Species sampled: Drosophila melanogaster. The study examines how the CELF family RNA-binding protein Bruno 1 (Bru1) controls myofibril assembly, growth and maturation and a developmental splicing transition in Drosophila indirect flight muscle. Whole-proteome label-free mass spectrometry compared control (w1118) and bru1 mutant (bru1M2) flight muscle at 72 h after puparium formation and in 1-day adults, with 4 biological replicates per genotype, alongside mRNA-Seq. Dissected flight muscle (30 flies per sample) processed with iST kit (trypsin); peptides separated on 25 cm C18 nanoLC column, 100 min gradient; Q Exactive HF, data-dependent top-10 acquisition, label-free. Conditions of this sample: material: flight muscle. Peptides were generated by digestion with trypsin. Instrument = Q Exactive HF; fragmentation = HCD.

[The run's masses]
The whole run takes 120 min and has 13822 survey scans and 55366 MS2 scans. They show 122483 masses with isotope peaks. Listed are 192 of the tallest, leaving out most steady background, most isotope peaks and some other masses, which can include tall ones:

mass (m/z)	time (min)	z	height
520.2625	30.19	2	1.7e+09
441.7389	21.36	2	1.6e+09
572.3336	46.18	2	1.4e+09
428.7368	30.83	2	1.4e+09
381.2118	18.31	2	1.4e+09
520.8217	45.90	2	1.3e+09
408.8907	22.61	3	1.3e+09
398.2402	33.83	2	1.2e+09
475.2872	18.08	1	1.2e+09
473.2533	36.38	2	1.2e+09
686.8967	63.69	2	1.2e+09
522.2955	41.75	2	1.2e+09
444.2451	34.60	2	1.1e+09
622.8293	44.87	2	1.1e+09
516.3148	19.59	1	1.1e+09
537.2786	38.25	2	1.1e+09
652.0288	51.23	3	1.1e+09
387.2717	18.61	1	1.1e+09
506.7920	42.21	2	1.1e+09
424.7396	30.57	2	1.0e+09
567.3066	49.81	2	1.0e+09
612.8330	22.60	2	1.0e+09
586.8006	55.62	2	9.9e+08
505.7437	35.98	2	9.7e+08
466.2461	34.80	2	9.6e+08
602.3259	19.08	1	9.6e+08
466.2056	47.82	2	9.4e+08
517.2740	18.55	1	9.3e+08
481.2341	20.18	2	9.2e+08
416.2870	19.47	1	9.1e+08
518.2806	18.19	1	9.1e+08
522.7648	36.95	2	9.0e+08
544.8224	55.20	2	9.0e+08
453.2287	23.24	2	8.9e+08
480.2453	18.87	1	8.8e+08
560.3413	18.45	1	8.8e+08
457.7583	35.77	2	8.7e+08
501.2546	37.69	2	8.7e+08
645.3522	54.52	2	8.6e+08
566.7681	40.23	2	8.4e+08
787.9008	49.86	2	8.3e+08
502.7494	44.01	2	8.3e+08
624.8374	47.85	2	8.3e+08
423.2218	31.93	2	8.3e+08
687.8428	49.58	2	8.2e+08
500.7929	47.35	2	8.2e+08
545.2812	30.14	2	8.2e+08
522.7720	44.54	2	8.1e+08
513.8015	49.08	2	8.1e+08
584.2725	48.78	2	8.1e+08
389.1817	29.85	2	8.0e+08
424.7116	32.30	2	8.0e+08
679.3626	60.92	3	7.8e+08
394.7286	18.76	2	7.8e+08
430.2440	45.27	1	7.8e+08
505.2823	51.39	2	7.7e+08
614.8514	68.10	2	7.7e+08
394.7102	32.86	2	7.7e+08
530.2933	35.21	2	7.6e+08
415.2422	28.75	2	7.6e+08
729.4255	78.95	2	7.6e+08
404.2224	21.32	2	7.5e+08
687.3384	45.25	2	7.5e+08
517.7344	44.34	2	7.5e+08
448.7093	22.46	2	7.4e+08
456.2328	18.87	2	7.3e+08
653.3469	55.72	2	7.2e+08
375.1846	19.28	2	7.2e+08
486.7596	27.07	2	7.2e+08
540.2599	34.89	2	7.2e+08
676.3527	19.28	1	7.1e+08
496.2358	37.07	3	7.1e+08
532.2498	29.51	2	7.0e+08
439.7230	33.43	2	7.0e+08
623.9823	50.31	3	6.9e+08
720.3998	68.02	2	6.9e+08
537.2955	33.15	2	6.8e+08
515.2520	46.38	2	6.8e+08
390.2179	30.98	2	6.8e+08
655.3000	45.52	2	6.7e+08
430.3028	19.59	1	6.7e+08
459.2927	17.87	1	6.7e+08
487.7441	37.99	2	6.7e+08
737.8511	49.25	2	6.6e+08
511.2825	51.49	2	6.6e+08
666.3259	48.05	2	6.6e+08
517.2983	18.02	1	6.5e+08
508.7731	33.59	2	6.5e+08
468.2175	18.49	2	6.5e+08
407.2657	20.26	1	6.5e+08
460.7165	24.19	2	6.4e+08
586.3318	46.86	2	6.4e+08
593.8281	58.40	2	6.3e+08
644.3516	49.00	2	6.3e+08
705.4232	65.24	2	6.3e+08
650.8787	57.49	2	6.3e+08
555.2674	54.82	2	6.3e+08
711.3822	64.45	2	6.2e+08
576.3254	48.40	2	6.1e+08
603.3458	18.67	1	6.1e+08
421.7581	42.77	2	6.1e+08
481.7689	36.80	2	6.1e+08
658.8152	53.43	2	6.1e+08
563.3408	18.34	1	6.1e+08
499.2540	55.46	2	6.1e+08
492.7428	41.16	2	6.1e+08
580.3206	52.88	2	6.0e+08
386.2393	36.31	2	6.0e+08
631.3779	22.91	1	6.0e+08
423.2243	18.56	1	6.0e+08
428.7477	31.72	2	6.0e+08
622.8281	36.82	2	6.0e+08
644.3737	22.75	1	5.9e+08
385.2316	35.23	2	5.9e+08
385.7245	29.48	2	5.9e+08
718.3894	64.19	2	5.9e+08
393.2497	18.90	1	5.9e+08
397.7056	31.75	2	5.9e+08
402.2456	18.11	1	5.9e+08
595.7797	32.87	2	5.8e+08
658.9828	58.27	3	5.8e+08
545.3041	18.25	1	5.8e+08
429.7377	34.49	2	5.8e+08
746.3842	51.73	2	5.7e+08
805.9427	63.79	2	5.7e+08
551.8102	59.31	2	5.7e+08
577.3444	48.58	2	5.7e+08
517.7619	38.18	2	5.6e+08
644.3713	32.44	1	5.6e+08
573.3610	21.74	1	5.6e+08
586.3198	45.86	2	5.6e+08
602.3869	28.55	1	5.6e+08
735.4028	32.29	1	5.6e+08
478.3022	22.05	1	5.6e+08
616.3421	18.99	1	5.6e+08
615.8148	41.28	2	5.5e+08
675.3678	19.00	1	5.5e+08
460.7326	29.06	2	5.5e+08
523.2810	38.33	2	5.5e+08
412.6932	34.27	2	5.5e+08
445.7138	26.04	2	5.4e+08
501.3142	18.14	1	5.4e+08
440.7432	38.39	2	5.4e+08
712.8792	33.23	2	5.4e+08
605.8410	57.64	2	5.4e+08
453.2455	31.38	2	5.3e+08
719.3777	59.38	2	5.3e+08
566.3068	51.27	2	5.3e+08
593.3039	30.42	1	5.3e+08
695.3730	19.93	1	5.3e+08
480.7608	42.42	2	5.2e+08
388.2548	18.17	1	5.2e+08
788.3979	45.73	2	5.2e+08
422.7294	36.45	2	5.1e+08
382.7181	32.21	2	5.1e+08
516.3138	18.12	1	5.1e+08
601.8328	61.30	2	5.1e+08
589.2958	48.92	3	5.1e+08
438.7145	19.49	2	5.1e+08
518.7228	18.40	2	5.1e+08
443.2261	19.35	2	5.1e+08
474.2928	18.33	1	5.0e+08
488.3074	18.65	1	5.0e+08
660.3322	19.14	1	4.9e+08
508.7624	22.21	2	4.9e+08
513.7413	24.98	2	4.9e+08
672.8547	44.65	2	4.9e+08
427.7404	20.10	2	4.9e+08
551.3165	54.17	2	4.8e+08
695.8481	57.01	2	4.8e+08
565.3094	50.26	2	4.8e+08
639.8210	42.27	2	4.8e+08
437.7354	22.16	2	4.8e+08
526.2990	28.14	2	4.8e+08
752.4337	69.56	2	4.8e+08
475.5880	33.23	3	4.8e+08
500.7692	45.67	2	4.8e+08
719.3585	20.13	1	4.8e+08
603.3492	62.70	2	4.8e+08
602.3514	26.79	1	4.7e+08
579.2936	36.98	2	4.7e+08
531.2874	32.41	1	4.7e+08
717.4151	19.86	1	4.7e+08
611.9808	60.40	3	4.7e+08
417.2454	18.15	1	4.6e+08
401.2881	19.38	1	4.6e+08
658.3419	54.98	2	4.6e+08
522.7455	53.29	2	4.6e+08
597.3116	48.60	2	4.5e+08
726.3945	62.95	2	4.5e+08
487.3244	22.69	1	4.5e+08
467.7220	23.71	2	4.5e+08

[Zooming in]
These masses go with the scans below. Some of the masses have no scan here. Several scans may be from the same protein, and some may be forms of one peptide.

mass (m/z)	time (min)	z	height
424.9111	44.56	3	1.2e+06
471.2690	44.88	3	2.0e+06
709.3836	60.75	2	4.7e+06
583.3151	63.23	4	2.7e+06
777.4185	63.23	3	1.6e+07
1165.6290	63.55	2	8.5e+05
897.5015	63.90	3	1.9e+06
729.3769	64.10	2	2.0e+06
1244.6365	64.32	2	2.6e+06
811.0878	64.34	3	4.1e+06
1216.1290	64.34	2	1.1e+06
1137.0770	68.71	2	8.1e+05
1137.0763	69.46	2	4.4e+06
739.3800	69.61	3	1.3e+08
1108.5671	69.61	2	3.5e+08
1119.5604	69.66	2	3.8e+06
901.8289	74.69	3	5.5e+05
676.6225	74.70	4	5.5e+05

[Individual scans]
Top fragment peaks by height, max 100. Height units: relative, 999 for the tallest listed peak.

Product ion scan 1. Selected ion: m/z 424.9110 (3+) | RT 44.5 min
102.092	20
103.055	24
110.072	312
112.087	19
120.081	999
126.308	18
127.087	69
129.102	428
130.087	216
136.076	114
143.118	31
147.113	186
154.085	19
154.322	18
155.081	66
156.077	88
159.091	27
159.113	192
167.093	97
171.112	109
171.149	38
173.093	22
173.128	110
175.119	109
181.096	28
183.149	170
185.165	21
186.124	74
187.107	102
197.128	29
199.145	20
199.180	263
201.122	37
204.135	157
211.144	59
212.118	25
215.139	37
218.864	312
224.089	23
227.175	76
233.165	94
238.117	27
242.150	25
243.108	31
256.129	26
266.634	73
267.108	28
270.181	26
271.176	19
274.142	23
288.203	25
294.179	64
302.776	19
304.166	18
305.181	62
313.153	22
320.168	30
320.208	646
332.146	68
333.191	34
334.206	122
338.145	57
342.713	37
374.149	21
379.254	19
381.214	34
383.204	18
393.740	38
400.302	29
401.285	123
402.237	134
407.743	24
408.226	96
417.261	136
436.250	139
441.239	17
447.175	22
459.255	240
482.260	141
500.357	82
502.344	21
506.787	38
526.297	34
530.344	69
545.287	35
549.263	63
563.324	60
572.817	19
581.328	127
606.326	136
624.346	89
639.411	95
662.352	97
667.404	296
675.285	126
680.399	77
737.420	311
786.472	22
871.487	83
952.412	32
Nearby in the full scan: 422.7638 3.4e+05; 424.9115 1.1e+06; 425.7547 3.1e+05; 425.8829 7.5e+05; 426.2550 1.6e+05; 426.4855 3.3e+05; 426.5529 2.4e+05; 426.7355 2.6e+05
Peptide call: FIRIHFGPTGK, probability 0.99
Source protein: Myosin heavy chain, muscle (Mhc, P05661)
Fragment annotation: 110.07: imm(H) | 112.09: imm(R-NH3) | 120.08: imm(F) | 129.10: y1-H2O | 130.09: y1-NH3 | 147.11: y1 | 186.12: y2-H2O | 187.11: y2-NH3 | 204.14: y2 | 233.17: a2 | 238.12: int(GPT-H2O) | 256.13: int(GPT) | 305.18: y3 | 313.15: int(GPTG) | 334.21: b5++ | 402.24: y4 | 407.74: b6++ | 417.26: b3 | 436.25: b7++ | 441.24: y5-H2O | 459.26: y5 | 506.79: y9++ | 526.30: b9-H2O++ | 530.34: b4 | 563.32: y10++ | 606.33: y6 | 639.41: a5 | 667.40: b5 | 871.49: b7

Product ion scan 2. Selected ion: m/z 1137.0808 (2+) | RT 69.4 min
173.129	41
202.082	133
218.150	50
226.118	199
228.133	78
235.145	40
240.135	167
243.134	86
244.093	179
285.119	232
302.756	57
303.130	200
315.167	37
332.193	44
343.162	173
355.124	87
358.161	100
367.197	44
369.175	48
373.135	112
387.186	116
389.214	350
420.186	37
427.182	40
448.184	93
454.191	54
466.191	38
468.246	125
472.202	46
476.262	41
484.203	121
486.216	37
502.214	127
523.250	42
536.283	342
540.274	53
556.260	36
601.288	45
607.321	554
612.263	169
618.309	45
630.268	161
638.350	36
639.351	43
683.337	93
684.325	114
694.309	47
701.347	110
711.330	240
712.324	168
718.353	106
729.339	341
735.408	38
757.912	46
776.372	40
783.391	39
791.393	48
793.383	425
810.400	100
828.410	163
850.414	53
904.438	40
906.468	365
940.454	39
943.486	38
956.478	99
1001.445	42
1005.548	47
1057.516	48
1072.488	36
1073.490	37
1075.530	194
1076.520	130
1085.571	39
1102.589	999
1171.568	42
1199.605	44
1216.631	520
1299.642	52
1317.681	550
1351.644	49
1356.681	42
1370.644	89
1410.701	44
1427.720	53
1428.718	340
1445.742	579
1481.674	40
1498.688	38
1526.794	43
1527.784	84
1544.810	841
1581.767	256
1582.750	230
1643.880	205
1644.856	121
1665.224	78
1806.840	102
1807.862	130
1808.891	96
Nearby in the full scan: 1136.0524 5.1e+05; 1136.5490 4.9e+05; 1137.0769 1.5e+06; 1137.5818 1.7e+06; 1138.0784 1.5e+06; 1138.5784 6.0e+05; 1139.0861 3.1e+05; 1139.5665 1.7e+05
Peptide call: GSLEDQVVQTNPVLE(+57.02)AFGNAK, probability 0.90
Source protein: Myosin heavy chain, muscle (Mhc, P05661)
Fragment annotation: 218.15: y2 | 228.13: int(QV) | 240.14: b3-H2O | 243.13: int(LE) | 244.09: int(DQ) | 315.17: y3-NH3 | 332.19: y3 | 343.16: int(DQV) | 355.12: int(EDQ-H2O) | 358.16: int(LED) | 369.18: b4-H2O | 373.14: int(EDQ) | 387.19: b4 | 389.21: y4 | 472.20: int(EDQV) | 484.20: b5-H2O | 486.22: int(LEDQ) | 502.21: b5 | 536.28: y5 | 607.32: y6 | 612.26: b6-H2O | 630.27: b6 | 701.35: a7 | 711.33: b7-H2O | 729.34: b7 | 793.38: y7 | 810.40: b8-H2O | 828.41: b8 | 906.47: y8 | 956.48: b9 | 1057.52: b10 | 1085.57: y10-NH3 | 1102.59: y10 | 1171.57: b11 | 1199.61: y11-NH3 | 1216.63: y11 | 1317.68: y12 | 1427.72: y13-H2O | 1428.72: y13-NH3 | 1445.74: y13 | 1526.79: y14-H2O | 1527.78: y14-NH3 | 1544.81: y14 | 1643.88: y15

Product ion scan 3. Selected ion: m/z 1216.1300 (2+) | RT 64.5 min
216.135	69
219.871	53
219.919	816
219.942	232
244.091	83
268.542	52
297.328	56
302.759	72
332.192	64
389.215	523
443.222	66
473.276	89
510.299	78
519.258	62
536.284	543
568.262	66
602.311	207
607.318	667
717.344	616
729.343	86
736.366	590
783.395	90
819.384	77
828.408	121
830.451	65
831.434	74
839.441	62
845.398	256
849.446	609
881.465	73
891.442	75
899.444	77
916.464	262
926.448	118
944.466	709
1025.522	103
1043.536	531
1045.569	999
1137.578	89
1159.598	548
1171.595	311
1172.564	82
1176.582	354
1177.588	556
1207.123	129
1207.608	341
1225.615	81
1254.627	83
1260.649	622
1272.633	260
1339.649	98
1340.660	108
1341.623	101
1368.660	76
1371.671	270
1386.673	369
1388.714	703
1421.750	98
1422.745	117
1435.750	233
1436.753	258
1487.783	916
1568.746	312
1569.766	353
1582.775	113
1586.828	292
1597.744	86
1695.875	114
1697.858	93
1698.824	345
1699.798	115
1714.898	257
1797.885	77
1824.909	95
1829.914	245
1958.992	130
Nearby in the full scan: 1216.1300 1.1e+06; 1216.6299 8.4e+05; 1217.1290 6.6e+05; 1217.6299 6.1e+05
Compared with scan 2, this peptide measures about 158.10 Da heavier. The peaks in common include that scan's y3, y4, y5 and y6.
Peptide call: SKGSLEDQVVQTNPVLEAFGNAK, probability 0.99
Source protein: Myosin heavy chain, muscle (Mhc, P05661)
Fragment annotation: 216.14: b2 | 244.09: int(DQ) | 332.19: y3 | 389.22: y4 | 443.22: int(VQTN) | 473.28: b5 | 519.26: y5-NH3 | 536.28: y5 | 602.31: b6 | 607.32: y6 | 717.34: b7 | 736.37: y7 | 783.40: b15-NH3++ | 831.43: y8-H2O | 839.44: b16-H2O++ | 845.40: b8 | 849.45: y8 | 926.45: b9-H2O | 944.47: b9 | 1025.52: b10-H2O | 1043.54: b10 | 1045.57: y10 | 1159.60: y11 | 1171.60: b11 | 1207.12: p-H2O++ | 1207.61: p-NH3++ | 1254.63: b12-H2O | 1260.65: y12 | 1272.63: b12 | 1368.66: b13-H2O | 1371.67: y13-NH3 | 1386.67: b13 | 1388.71: y13 | 1487.78: y14 | 1586.83: y15 | 1695.88: b16 | 1697.86: y16-NH3 | 1714.90: y16 | 1824.91: b17 | 1829.91: y17 | 1958.99: y18

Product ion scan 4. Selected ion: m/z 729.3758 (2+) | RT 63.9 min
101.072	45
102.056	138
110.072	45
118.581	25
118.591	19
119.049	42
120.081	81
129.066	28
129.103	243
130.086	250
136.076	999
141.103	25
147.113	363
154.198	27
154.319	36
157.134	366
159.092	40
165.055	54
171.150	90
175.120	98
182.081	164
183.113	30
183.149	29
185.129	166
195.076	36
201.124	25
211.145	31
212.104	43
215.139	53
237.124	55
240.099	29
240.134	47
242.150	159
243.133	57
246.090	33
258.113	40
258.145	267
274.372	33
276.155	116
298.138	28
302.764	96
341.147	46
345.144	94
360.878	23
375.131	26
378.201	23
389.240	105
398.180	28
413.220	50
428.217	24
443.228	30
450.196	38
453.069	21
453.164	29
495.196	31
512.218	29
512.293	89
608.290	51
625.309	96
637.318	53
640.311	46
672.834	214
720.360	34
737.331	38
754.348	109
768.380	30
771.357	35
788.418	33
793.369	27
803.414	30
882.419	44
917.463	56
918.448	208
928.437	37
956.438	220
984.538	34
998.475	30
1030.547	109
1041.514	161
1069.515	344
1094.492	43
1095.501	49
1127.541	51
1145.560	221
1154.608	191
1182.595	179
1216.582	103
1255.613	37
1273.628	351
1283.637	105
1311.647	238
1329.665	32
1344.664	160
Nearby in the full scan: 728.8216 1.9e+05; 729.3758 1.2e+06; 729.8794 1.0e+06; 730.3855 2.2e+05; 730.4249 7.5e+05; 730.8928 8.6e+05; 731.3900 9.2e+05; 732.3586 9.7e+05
Peptide call: LAGADIETYLLEK, carrying a sodium ion in place of a proton (+21.982 Da) at an undetermined site, probability 0.90
Source protein: Myosin heavy chain, muscle (Mhc, P05661)
Fragment annotation: 101.07: int(AG-CO) | 102.06: imm(E) | 129.07: int(AG) | 129.10: y1-H2O | 130.09: y1-NH3 | 136.08: imm(Y) | 147.11: y1 | 157.13: a2 | 185.13: b2 | 215.14: int(LE-CO) | 242.15: b3 | 243.13: int(LE) | 258.15: y2-H2O | 276.16: y2 | 378.20: int(TYL) | 389.24: y3 | 428.22: b5 | 637.32: y11++ | 672.83: y12++ | 793.37: b8 | 917.46: y7 | 928.44: a9 | 956.44: b9 | 1030.55: y8 | 1069.52: b10 | 1127.54: y9-H2O | 1145.56: y9 | 1154.61: a11 | 1182.60: b11 | 1255.61: y11-H2O | 1273.63: y11 | 1311.65: b12 | 1344.66: y12

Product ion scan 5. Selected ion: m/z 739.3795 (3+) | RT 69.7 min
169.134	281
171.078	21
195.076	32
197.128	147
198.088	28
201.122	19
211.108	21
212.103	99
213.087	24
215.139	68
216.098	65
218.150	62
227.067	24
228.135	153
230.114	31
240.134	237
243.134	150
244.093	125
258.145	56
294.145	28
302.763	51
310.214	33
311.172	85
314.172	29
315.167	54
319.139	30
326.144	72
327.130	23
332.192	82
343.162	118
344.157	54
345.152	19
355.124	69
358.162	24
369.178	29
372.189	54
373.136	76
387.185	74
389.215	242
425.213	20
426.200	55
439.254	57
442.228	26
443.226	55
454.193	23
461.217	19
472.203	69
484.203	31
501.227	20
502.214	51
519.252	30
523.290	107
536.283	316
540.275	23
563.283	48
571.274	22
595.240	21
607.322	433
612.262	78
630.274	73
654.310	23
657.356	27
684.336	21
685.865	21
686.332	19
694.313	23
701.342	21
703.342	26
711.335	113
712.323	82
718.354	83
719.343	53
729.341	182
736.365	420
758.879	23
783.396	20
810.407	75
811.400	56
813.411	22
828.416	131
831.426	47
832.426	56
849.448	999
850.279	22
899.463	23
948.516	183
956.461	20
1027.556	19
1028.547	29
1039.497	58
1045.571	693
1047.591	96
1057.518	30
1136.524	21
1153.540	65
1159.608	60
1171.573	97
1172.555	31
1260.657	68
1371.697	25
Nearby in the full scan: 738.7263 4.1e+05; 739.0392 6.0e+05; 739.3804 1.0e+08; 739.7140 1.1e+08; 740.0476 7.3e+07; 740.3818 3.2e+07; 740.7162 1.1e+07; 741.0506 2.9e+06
Relative to scan 2, this peptide measures about 57.03 Da lighter. Recurring here: that scan's b9, b10, b11, y2, y3, y4, y5 and y6. Moved by the same mass: that scan's y7 to 736.37, y8 to 849.45, y10 to 1045.57, y11 to 1159.61, y12 to 1260.66.
Peptide call: GSLEDQVVQTNPVLEAFGNAK, probability 0.99
Source protein: Myosin heavy chain, muscle (Mhc, P05661)
Fragment annotation: 169.13: int(PV-CO) | 197.13: int(PV) | 198.09: int(TN-H2O) | 201.12: y2-NH3 | 212.10: int(NP) | 215.14: int(LE-CO) | 216.10: int(TN) | 218.15: y2 | 228.14: int(QV) | 230.11: int(QT) | 240.13: b3-H2O | 243.13: int(LE) | 244.09: int(DQ) | 258.15: b3 | 310.21: int(PVL) | 311.17: int(NPV) | 314.17: int(LEA) | 315.17: y3-NH3 | 319.14: int(FGN) | 326.14: int(QTN-H2O) | 332.19: y3 | 343.16: int(DQV) | 344.16: int(QTN) | 355.12: int(EDQ-H2O) | 358.16: int(LED) | 369.18: b4-H2O | 372.19: y4-NH3 | 373.14: int(EDQ) | 387.19: b4 | 389.22: y4 | 439.25: int(PVLE) | 442.23: int(DQVV) | 443.23: int(VQTN) | 472.20: int(EDQV) | 484.20: b5-H2O | 502.21: b5 | 519.25: y5-NH3 | 523.29: y10++ | 536.28: y5 | 607.32: y6 | 612.26: b6-H2O | 630.27: b6 | 685.87: y13-H2O++ | 711.34: b7-H2O | 712.32: b7-NH3 | 718.35: y7-H2O | 719.34: y7-NH3 | 729.34: b7 | 736.37: y7 | 810.41: b8-H2O | 828.42: b8 | 831.43: y8-H2O | 832.43: y8-NH3 | 849.45: y8 | 948.52: y9 | 956.46: b9 | 1027.56: y10-H2O | 1028.55: y10-NH3 | 1039.50: b10-H2O | 1045.57: y10 | 1057.52: b10 | 1153.54: b11-H2O | 1159.61: y11 | 1171.57: b11 | 1260.66: y12 | 1371.70: y13-NH3

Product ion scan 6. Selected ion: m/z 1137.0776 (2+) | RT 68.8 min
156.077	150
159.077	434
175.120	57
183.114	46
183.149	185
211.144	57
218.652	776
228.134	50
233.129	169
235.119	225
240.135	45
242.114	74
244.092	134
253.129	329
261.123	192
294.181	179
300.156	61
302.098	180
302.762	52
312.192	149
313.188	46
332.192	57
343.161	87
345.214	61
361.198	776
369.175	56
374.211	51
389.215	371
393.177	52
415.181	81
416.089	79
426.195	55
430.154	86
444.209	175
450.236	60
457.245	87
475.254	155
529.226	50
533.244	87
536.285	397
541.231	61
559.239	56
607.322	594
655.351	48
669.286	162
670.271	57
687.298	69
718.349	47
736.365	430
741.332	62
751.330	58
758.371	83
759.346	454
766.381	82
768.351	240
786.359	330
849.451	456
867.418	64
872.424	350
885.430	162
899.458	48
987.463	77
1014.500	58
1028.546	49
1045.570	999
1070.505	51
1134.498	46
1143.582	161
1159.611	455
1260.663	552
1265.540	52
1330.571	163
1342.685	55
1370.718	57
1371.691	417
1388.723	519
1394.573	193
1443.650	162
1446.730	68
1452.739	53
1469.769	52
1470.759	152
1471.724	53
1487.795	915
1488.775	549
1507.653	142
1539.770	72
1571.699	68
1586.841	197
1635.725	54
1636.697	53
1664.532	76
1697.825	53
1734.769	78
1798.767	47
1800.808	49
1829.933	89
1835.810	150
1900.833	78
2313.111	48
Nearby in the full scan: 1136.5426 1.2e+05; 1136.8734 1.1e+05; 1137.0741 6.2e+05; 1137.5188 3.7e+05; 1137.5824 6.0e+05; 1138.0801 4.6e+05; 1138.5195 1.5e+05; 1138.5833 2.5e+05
The same precursor as scan 2. A modification may sit on another residue here, which would move the fragments between the two sites. The peaks in common include that scan's y3, y4, y5 and y6.
Peptide call: GSLE(+57.02)DQVVQTNPVLEAFGNAK, probability 0.75
Source protein: Myosin heavy chain, muscle (Mhc, P05661), if the peptide is right
Fragment annotation: 228.13: int(QV) | 240.14: b3-H2O | 244.09: int(DQ) | 300.16: int(LE(+57.02)) | 302.10: int(E(+57.02)D) | 332.19: y3 | 343.16: int(DQV) | 389.22: y4 | 415.18: int(LE(+57.02)D) | 426.20: b4-H2O | 430.15: int(E(+57.02)DQ) | 444.21: b4 | 529.23: int(E(+57.02)DQV) | 536.29: y5 | 541.23: b5-H2O | 559.24: b5 | 607.32: y6 | 669.29: b6-H2O | 670.27: b6-NH3 | 687.30: b6 | 718.35: y7-H2O | 736.37: y7 | 758.37: a7 | 768.35: b7-H2O | 786.36: b7 | 849.45: y8 | 867.42: b8-H2O | 885.43: b8 | 1028.55: y10-NH3 | 1045.57: y10 | 1159.61: y11 | 1260.66: y12 | 1370.72: y13-H2O | 1371.69: y13-NH3 | 1388.72: y13 | 1469.77: y14-H2O | 1470.76: y14-NH3 | 1487.80: y14 | 1586.84: y15 | 1829.93: y17

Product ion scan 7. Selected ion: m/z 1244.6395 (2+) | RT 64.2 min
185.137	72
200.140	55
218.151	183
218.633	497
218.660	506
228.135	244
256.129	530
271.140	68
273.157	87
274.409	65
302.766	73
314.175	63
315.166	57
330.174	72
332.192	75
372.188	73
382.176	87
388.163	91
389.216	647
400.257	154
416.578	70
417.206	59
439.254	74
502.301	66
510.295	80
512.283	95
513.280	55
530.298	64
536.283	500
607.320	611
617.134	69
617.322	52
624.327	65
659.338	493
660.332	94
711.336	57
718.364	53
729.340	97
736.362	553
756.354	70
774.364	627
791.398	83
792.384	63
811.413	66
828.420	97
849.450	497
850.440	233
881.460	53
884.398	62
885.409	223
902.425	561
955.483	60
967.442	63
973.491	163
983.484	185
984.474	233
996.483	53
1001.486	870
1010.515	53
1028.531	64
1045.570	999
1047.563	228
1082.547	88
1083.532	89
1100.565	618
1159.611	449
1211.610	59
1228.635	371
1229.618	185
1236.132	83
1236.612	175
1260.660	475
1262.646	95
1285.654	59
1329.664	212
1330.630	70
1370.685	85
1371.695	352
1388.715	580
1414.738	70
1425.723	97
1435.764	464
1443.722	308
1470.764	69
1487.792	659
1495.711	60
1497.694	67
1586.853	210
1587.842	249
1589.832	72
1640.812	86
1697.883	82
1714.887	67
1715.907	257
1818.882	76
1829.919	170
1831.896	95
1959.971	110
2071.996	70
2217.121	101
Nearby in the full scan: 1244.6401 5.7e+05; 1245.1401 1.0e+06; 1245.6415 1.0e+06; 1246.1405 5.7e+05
Peptide call: SK(+57.02)GSLEDQVVQTNPVLEAFGNAK, probability 0.45 / (+57.02)-SKGSLEDQVVQTNPVLEAFGNAK, probability 0.25
Source protein: Myosin heavy chain, muscle (Mhc, P05661), if the peptide is right
Fragment annotation (top candidate): 200.14: y2-H2O | 218.15: y2 | 228.14: int(QV) | 256.13: b2-NH3 | 273.16: b2 | 315.17: y3-NH3 | 330.17: b3 | 332.19: y3 | 372.19: y4-NH3 | 389.22: y4 | 417.21: b4 | 439.25: int(PVLE) | 502.30: a5 | 510.30: int(PVLEA) | 512.28: b5-H2O | 530.30: b5 | 536.28: y5 | 607.32: y6 | 659.34: b6 | 718.36: y7-H2O | 736.36: y7 | 756.35: b7-H2O | 774.36: b7 | 811.41: b15-H2O++ | 849.45: y8 | 884.40: b8-H2O | 885.41: b8-NH3 | 902.43: b8 | 973.49: a9 | 983.48: b9-H2O | 984.47: b9-NH3 | 1001.49: b9 | 1028.53: y10-NH3 | 1045.57: y10 | 1082.55: b10-H2O | 1083.53: b10-NH3 | 1100.57: b10 | 1159.61: y11 | 1211.61: b11-NH3 | 1228.64: b11 | 1236.13: p-NH3++ | 1260.66: y12 | 1329.66: b12 | 1370.69: y13-H2O | 1371.70: y13-NH3 | 1388.72: y13 | 1425.72: b13-H2O | 1443.72: b13 | 1470.76: y14-NH3 | 1487.79: y14 | 1586.85: y15 | 1697.88: y16-NH3 | 1714.89: y16 | 1829.92: y17

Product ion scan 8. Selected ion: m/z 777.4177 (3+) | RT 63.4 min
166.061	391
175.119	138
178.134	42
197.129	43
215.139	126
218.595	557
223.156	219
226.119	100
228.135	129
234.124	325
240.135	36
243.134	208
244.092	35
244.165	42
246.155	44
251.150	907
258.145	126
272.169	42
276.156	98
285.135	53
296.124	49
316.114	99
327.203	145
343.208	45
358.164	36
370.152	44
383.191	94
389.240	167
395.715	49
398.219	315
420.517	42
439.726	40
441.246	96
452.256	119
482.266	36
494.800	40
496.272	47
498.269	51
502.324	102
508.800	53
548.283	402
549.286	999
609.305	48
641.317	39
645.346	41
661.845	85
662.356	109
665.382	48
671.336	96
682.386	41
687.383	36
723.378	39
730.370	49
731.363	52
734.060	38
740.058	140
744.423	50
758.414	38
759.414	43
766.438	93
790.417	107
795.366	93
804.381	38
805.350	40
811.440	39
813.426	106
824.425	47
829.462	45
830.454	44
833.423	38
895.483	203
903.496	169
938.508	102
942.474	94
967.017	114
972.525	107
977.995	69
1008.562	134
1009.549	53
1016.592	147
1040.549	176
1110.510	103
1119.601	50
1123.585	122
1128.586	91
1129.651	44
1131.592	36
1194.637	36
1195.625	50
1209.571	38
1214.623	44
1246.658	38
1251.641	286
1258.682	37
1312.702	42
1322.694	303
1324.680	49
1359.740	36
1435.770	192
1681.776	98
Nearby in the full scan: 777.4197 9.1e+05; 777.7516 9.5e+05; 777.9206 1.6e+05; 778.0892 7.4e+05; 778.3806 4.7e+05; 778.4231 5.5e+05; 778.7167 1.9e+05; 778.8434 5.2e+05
Peptide call: IHFGPTGK(+57.02)LAGADIETYLLEK, probability 0.65
Source protein: Myosin heavy chain, muscle (Mhc, P05661), if the peptide is right
Fragment annotation: 223.16: a2 | 244.09: int(GAD) | 251.15: b2 | 258.15: y2-H2O | 276.16: y2 | 358.16: int(DIE) | 389.24: y3 | 398.22: b3 | 439.73: b8-NH3++ | 441.25: int(PTGK(+57.02)) | 496.27: b9-NH3++ | 502.32: y4 | 661.85: b13++ | 665.38: y5 | 766.44: y6 | 824.43: b16-H2O++ | 830.45: y15-H2O++ | 833.42: b16++ | 895.48: b8 | 938.51: y17++ | 967.02: y18++ | 1008.56: b9 | 1040.55: y19++ | 1119.60: b11-NH3 | 1123.59: y9 | 1194.64: y10 | 1251.64: y11 | 1322.69: b13 | 1435.77: b14

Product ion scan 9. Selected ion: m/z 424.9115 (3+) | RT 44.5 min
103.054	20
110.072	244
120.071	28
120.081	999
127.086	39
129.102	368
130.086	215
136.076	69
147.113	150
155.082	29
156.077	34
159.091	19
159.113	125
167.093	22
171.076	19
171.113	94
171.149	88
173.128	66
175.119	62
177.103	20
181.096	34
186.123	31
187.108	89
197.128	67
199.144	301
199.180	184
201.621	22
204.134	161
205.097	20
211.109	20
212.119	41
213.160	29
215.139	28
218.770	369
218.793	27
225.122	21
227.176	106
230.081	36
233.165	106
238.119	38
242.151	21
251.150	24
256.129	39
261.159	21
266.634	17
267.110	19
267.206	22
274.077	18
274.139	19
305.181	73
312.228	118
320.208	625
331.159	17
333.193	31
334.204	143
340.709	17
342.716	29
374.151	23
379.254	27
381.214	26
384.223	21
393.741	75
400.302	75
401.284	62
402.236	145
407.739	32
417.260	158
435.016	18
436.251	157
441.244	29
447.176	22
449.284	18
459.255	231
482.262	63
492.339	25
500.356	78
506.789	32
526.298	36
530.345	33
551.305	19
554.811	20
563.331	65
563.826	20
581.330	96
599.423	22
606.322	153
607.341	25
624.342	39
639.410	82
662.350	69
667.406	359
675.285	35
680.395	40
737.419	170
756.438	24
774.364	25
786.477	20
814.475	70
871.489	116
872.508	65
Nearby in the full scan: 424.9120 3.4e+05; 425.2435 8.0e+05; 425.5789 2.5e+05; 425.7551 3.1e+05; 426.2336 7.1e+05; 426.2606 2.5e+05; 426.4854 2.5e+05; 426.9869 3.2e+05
Same precursor as scan 1 and at about the same time. Shared peaks include scan 1's y1, y2, y3, y4, y5, y6, y9++ and y10++.
Peptide call: FIRIHFGPTGK, probability 0.99
Source protein: Myosin heavy chain, muscle (Mhc, P05661)
Fragment annotation: 110.07: imm(H) | 120.08: imm(F) | 127.09: int(GP-CO) | 129.10: y1-H2O | 130.09: y1-NH3 | 147.11: y1 | 155.08: int(GP) | 177.10: int(FG-CO) | 186.12: y2-H2O | 187.11: y2-NH3 | 201.62: y4++ | 204.13: y2 | 205.10: int(FG) | 233.17: a2 | 238.12: int(GPT-H2O) | 251.15: int(IH) | 256.13: int(GPT) | 261.16: b2 | 305.18: y3 | 334.20: b5++ | 384.22: y4-H2O | 402.24: y4 | 407.74: b6++ | 417.26: b3 | 436.25: b7++ | 441.24: y5-H2O | 459.26: y5 | 506.79: y9++ | 526.30: b9-H2O++ | 530.35: b4 | 554.81: b10-H2O++ | 563.33: y10++ | 606.32: y6 | 639.41: a5 | 667.41: b5 | 786.48: a6 | 814.48: b6 | 871.49: b7

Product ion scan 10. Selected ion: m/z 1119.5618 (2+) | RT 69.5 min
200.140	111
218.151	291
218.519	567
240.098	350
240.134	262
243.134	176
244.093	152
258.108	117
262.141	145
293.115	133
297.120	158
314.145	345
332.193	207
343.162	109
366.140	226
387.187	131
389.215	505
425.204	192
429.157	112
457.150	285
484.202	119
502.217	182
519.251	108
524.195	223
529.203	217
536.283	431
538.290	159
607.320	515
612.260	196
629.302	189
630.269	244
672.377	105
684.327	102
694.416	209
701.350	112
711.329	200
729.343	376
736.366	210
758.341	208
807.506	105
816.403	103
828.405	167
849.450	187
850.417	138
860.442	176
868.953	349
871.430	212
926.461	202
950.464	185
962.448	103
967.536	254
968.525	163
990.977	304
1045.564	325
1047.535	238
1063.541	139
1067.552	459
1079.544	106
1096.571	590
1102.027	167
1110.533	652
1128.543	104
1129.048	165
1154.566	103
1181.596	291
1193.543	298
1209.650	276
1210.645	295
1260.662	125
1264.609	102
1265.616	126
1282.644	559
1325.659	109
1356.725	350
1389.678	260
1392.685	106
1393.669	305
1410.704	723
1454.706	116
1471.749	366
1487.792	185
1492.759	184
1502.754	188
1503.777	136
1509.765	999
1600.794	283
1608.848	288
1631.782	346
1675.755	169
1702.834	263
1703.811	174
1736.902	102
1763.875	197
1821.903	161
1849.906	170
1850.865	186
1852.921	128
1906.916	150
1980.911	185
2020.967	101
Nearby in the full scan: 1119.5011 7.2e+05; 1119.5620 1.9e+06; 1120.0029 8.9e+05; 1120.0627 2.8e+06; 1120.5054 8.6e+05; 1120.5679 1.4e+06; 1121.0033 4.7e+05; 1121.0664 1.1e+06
Peptide call: unidentified

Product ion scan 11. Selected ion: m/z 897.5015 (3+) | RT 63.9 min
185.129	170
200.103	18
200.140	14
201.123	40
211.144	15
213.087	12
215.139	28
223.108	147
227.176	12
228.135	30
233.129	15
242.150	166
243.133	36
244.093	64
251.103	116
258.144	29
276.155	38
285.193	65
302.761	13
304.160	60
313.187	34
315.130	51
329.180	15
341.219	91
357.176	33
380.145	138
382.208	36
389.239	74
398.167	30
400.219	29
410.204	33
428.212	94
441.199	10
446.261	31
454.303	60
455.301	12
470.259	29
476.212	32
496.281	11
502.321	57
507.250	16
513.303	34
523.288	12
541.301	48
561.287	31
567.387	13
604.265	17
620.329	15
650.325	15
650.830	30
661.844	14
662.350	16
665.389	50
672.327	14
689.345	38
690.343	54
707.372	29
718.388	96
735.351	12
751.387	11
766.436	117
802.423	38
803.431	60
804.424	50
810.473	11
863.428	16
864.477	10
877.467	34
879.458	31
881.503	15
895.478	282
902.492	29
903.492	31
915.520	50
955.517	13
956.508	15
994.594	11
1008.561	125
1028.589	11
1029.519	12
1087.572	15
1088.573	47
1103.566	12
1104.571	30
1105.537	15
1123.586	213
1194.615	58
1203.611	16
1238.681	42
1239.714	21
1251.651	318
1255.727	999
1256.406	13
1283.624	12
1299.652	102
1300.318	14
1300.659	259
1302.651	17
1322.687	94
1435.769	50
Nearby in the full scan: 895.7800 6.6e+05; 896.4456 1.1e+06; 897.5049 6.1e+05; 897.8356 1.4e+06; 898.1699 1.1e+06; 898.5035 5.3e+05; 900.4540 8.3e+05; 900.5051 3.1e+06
Peptide call: FIRIHFGPTGKLAGADIETYLLEK as its M+1 isotope, probability 0.99
Source protein: Myosin heavy chain, muscle (Mhc, P05661)
Fragment annotation: 200.10: int(AGA) | 242.15: int(LAG) | 244.09: int(GAD) | 258.14: y2-H2O | 276.16: y2 | 313.19: int(LAGA) | 315.13: int(AGAD) | 357.18: int(GADI) | 389.24: y3 | 502.32: y4 | 661.84: y12++ | 662.35: y12++ isotope | 665.39: y5 | 718.39: y13++ | 766.44: y6 | 802.42: y15-NH3++ | 877.47: y7-H2O | 895.48: y7 | 1008.56: y8 | 1123.59: y9 | 1194.62: y10 | 1251.65: y11 | 1322.69: y12 | 1435.77: y13

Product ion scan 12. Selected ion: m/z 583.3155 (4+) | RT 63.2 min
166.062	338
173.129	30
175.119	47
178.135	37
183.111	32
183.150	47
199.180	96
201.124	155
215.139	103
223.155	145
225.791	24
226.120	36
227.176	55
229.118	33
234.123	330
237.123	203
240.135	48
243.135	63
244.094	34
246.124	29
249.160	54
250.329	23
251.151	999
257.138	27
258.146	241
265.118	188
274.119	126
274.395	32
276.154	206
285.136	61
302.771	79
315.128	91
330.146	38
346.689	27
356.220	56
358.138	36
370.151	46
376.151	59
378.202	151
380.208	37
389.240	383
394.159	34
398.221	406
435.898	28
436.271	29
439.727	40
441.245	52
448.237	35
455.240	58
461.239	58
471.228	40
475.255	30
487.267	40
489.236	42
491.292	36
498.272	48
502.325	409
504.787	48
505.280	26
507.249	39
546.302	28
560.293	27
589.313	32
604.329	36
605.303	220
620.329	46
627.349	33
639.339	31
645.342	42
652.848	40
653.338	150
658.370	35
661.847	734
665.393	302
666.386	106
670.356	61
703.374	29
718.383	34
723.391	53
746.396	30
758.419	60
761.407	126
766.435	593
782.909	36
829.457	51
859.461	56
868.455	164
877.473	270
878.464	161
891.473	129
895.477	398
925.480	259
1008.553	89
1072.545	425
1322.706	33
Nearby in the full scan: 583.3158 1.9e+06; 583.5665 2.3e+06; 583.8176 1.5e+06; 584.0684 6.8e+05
Peptide call: IHFGPTGK(+57.02)LAGADIETYLLEK, probability 0.35 / IHFGPTGKLAGAD(+57.02)IETYLLEK, probability 0.05
Source protein: Myosin heavy chain, muscle (Mhc, P05661), if the peptide is right
Fragment annotation (top candidate): 199.18: int(LL-CO) | 201.12: int(DI-CO) | 215.14: int(IE-CO) | 223.16: a2 | 227.18: int(LL) | 229.12: int(DI) | 237.12: int(TY-CO) | 243.14: int(IE) | 244.09: int(GAD) | 251.15: b2 | 257.14: int(HF-CO) | 258.15: y2-H2O | 265.12: int(TY) | 276.15: y2 | 285.14: int(HF) | 315.13: int(AGAD) | 356.22: int(LLE) | 376.15: int(ETY-H2O) | 378.20: int(TYL) | 380.21: b3-H2O | 389.24: y3 | 394.16: int(ETY) | 398.22: b3 | 439.73: b8-NH3++ | 441.25: int(PTGK(+57.02)) | 448.24: b8++ | 455.24: b4 | 502.33: y4 | 504.79: b9++ | 507.25: int(IETY) | 560.29: b11-NH3++ | 589.31: y10-NH3++ | 604.33: b12++ | 652.85: b13-H2O++ | 653.34: b6 | 661.85: b13++ | 665.39: y5 | 718.38: b14++ | 766.44: y6 | 782.91: b15++ | 877.47: b8-H2O | 878.46: b8-NH3 | 895.48: b8 | 1008.55: b9 | 1322.71: b13

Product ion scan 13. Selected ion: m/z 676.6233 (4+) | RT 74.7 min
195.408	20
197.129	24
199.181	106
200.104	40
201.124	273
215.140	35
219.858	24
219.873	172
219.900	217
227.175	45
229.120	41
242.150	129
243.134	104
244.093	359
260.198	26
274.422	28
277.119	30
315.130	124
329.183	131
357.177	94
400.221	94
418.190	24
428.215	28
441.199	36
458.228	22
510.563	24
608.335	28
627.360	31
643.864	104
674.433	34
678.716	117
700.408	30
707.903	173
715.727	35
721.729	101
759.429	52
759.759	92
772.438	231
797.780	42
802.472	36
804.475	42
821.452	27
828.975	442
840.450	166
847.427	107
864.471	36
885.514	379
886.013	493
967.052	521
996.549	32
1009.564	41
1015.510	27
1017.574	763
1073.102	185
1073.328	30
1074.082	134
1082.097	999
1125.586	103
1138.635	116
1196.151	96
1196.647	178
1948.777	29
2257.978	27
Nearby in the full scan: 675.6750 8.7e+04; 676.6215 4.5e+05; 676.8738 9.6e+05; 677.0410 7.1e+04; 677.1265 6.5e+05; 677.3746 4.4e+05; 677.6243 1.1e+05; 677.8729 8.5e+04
Peptide call: LAGADIETYLLEKARVISQQSLER, probability 0.99
Source protein: Myosin heavy chain, muscle (Mhc, P05661)
Fragment annotation: 199.18: int(LL-CO) | 200.10: int(AGA) | 201.12: int(IS) | 215.14: int(IE-CO) | 227.18: int(LL) | 229.12: int(DI) | 242.15: b3 | 243.13: int(IE) | 244.09: int(GAD) | 315.13: int(AGAD) | 329.18: int(EKA) | 357.18: int(GADI) | 400.22: y3-NH3 | 428.22: b5 | 458.23: int(QSLE) | 608.34: y10++ | 643.86: y11++ | 678.72: y17+++ | 707.90: y12++ | 721.73: y18+++ | 759.43: y19+++ | 759.76: y19+++ isotope | 772.44: y13++ | 797.78: y20+++ | 821.45: y21+++ | 828.98: y14++ | 840.45: y22+++ | 847.43: y7 | 885.51: y15++ | 886.01: y15++ isotope | 967.05: y16++ | 1017.57: y17++ | 1073.10: y18-H2O++ | 1082.10: y18++ | 1138.64: y19++ | 1196.15: y20++ | 1196.65: y20++ isotope

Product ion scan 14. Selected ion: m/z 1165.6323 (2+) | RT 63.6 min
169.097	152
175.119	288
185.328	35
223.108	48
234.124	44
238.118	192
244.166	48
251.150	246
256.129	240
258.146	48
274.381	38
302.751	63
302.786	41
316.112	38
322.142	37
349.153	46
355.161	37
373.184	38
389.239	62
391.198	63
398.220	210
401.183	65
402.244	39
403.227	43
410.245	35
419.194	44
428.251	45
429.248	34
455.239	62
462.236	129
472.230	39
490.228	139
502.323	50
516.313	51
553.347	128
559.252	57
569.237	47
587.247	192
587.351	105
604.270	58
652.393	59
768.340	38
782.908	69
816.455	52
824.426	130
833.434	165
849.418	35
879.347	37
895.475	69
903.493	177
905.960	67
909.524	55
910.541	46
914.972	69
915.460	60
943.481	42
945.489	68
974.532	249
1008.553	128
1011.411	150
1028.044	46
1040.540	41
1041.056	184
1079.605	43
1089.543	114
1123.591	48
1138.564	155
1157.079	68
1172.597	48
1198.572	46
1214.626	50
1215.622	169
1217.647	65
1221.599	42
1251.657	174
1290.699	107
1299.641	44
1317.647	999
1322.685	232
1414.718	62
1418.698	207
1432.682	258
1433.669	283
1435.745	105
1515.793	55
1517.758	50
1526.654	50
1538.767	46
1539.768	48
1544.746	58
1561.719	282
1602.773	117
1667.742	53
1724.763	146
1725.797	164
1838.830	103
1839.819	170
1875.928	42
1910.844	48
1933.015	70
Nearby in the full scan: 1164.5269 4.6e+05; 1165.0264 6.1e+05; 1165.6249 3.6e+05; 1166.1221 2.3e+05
Peptide call: IHFGPTGK(+57.02)LAGADIETYLLEK, probability 0.70
Source protein: Myosin heavy chain, muscle (Mhc, P05661), if the peptide is right
Fragment annotation: 238.12: int(GPT-H2O) | 251.15: b2 | 256.13: int(GPT) | 258.15: y2-H2O | 389.24: y3 | 398.22: b3 | 455.24: b4 | 502.32: y4 | 782.91: b15++ | 824.43: b16-H2O++ | 833.43: b16++ | 895.48: b8 | 905.96: b17-H2O++ | 914.97: b17++ | 1008.55: b9 | 1028.04: b19++ | 1040.54: y19++ | 1079.61: b10 | 1123.59: y9 | 1251.66: y11 | 1322.69: b13 | 1435.75: b14 | 1933.02: y18

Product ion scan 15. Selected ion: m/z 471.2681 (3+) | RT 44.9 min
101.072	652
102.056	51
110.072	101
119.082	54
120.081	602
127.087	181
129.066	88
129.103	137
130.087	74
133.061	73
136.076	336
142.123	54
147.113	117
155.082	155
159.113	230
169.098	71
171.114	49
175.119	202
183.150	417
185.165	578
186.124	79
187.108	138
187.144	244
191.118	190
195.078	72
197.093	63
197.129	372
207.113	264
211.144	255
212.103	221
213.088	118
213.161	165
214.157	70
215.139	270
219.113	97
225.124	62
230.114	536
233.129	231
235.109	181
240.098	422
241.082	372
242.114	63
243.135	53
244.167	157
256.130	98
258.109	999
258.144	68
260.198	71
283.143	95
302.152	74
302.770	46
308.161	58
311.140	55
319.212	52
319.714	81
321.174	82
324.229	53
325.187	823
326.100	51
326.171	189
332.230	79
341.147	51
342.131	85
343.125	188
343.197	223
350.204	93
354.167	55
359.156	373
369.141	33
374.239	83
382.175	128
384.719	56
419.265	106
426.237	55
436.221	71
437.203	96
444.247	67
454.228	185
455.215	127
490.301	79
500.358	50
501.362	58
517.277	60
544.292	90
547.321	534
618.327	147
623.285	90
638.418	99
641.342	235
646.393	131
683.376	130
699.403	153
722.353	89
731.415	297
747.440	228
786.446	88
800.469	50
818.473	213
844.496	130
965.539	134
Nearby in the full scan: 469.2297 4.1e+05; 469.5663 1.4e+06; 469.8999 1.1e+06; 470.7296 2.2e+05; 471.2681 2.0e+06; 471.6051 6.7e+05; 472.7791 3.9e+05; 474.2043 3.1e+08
Peptide call: VIAYFATVGASK(+57.02)K, probability 0.75
Source protein: Myosin heavy chain, muscle (Mhc, P05661), if the peptide is right
Fragment annotation: 120.08: imm(F) | 129.10: y1-H2O | 130.09: y1-NH3 | 136.08: imm(Y) | 147.11: y1 | 185.17: a2 | 213.16: b2 | 258.14: int(TVG) | 332.23: y2 | 382.18: int(AYF) | 419.27: y3 | 490.30: y4 | 547.32: y5 | 646.39: y6 | 747.44: y7 | 800.47: y8-H2O | 818.47: y8 | 965.54: y9

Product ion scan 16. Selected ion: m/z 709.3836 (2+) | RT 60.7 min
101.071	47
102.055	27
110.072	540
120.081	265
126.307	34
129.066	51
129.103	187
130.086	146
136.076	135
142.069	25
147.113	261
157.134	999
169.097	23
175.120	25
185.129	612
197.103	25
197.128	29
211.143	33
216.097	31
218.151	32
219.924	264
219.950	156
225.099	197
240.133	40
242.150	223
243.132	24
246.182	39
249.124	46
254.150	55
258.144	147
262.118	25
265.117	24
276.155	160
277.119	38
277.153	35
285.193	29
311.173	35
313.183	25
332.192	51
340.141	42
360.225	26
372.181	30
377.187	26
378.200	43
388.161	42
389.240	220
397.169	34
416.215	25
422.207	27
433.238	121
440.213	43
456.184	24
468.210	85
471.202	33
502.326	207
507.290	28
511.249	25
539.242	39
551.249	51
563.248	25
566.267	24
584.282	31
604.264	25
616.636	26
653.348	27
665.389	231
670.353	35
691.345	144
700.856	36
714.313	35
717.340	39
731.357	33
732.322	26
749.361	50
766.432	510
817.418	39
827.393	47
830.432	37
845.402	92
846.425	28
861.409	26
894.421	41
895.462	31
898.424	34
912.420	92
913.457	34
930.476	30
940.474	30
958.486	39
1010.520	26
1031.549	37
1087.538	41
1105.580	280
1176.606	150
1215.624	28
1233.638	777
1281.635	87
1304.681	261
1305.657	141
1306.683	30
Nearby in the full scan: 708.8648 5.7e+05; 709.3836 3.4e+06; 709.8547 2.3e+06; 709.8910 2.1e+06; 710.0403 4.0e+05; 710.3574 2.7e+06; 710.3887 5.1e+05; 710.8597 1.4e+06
Against scan 4, the neutral mass is about 39.98 Da lighter. Recurring here: scan 4's b2, b3, y1, y2 and y3. Shifted by that mass: scan 4's y9 to 1105.58, y11 to 1233.64, y12 to 1304.68.
Peptide call: LAGAD(-18.01)IETYLLEK, probability 0.70 / LAGADIE(-18.01)TYLLEK, probability 0.20
Source protein: Myosin heavy chain, muscle (Mhc, P05661)
Fragment annotation (top candidate): 101.07: int(AG-CO) | 102.06: imm(E) | 129.07: int(AG) | 129.10: y1-H2O | 130.09: y1-NH3 | 136.08: imm(Y) | 147.11: y1 | 157.13: a2 | 185.13: b2 | 242.15: b3 | 243.13: int(IE) | 258.14: y2-H2O | 265.12: int(TY) | 276.16: y2 | 277.15: int(YL) | 285.19: a4 | 313.18: b4 | 378.20: int(TYL) | 389.24: y3 | 502.33: y4 | 665.39: y5 | 766.43: y6 | 898.42: b9-H2O | 1105.58: y9 | 1176.61: y10 | 1215.62: y11-H2O | 1233.64: y11 | 1304.68: y12

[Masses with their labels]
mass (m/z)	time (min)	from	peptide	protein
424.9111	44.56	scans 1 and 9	FIRIHFGPTGK	Mhc
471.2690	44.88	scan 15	VIAYFATVGASK(+57.02)K (uncertain)	Mhc, if the peptide is right
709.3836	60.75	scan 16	LAGAD(-18.01)IETYLLEK (site uncertain)	Mhc
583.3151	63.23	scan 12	IHFGPTGK(+57.02)LAGADIETYLLEK (only a guess)	Mhc, if the peptide is right
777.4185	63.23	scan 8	IHFGPTGK(+57.02)LAGADIETYLLEK (uncertain)	Mhc, if the peptide is right
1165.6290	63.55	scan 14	IHFGPTGK(+57.02)LAGADIETYLLEK (uncertain)	Mhc, if the peptide is right
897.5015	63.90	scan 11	FIRIHFGPTGKLAGADIETYLLEK as its M+1 isotope	Mhc
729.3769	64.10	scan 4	LAGADIETYLLEK with a sodium ion in place of a proton (+21.982 Da) (unlocalised)	Mhc
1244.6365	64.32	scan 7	SK(+57.02)GSLEDQVVQTNPVLEAFGNAK (only a guess)	Mhc, if the peptide is right
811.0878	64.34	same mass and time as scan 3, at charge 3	SKGSLEDQVVQTNPVLEAFGNAK	Mhc
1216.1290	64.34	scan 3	SKGSLEDQVVQTNPVLEAFGNAK	Mhc
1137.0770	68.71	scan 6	GSLE(+57.02)DQVVQTNPVLEAFGNAK (uncertain)	Mhc, if the peptide is right
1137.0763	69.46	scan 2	GSLEDQVVQTNPVLE(+57.02)AFGNAK	Mhc
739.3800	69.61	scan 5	GSLEDQVVQTNPVLEAFGNAK	Mhc
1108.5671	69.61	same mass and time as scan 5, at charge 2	GSLEDQVVQTNPVLEAFGNAK	Mhc
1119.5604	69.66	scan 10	not assigned	-
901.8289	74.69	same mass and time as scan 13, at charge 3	LAGADIETYLLEKARVISQQSLER	Mhc
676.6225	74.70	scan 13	LAGADIETYLLEKARVISQQSLER	Mhc

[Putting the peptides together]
- Scans 1, 2, 3, 4, 5, 9, 11, 13 and 16: 6 peptides of Myosin heavy chain, muscle (Mhc, P05661). These scans cover residues 211-233 and 246-280 of its 1962 residues. Scans 6, 7, 8, 12, 14 and 15 may belong here too.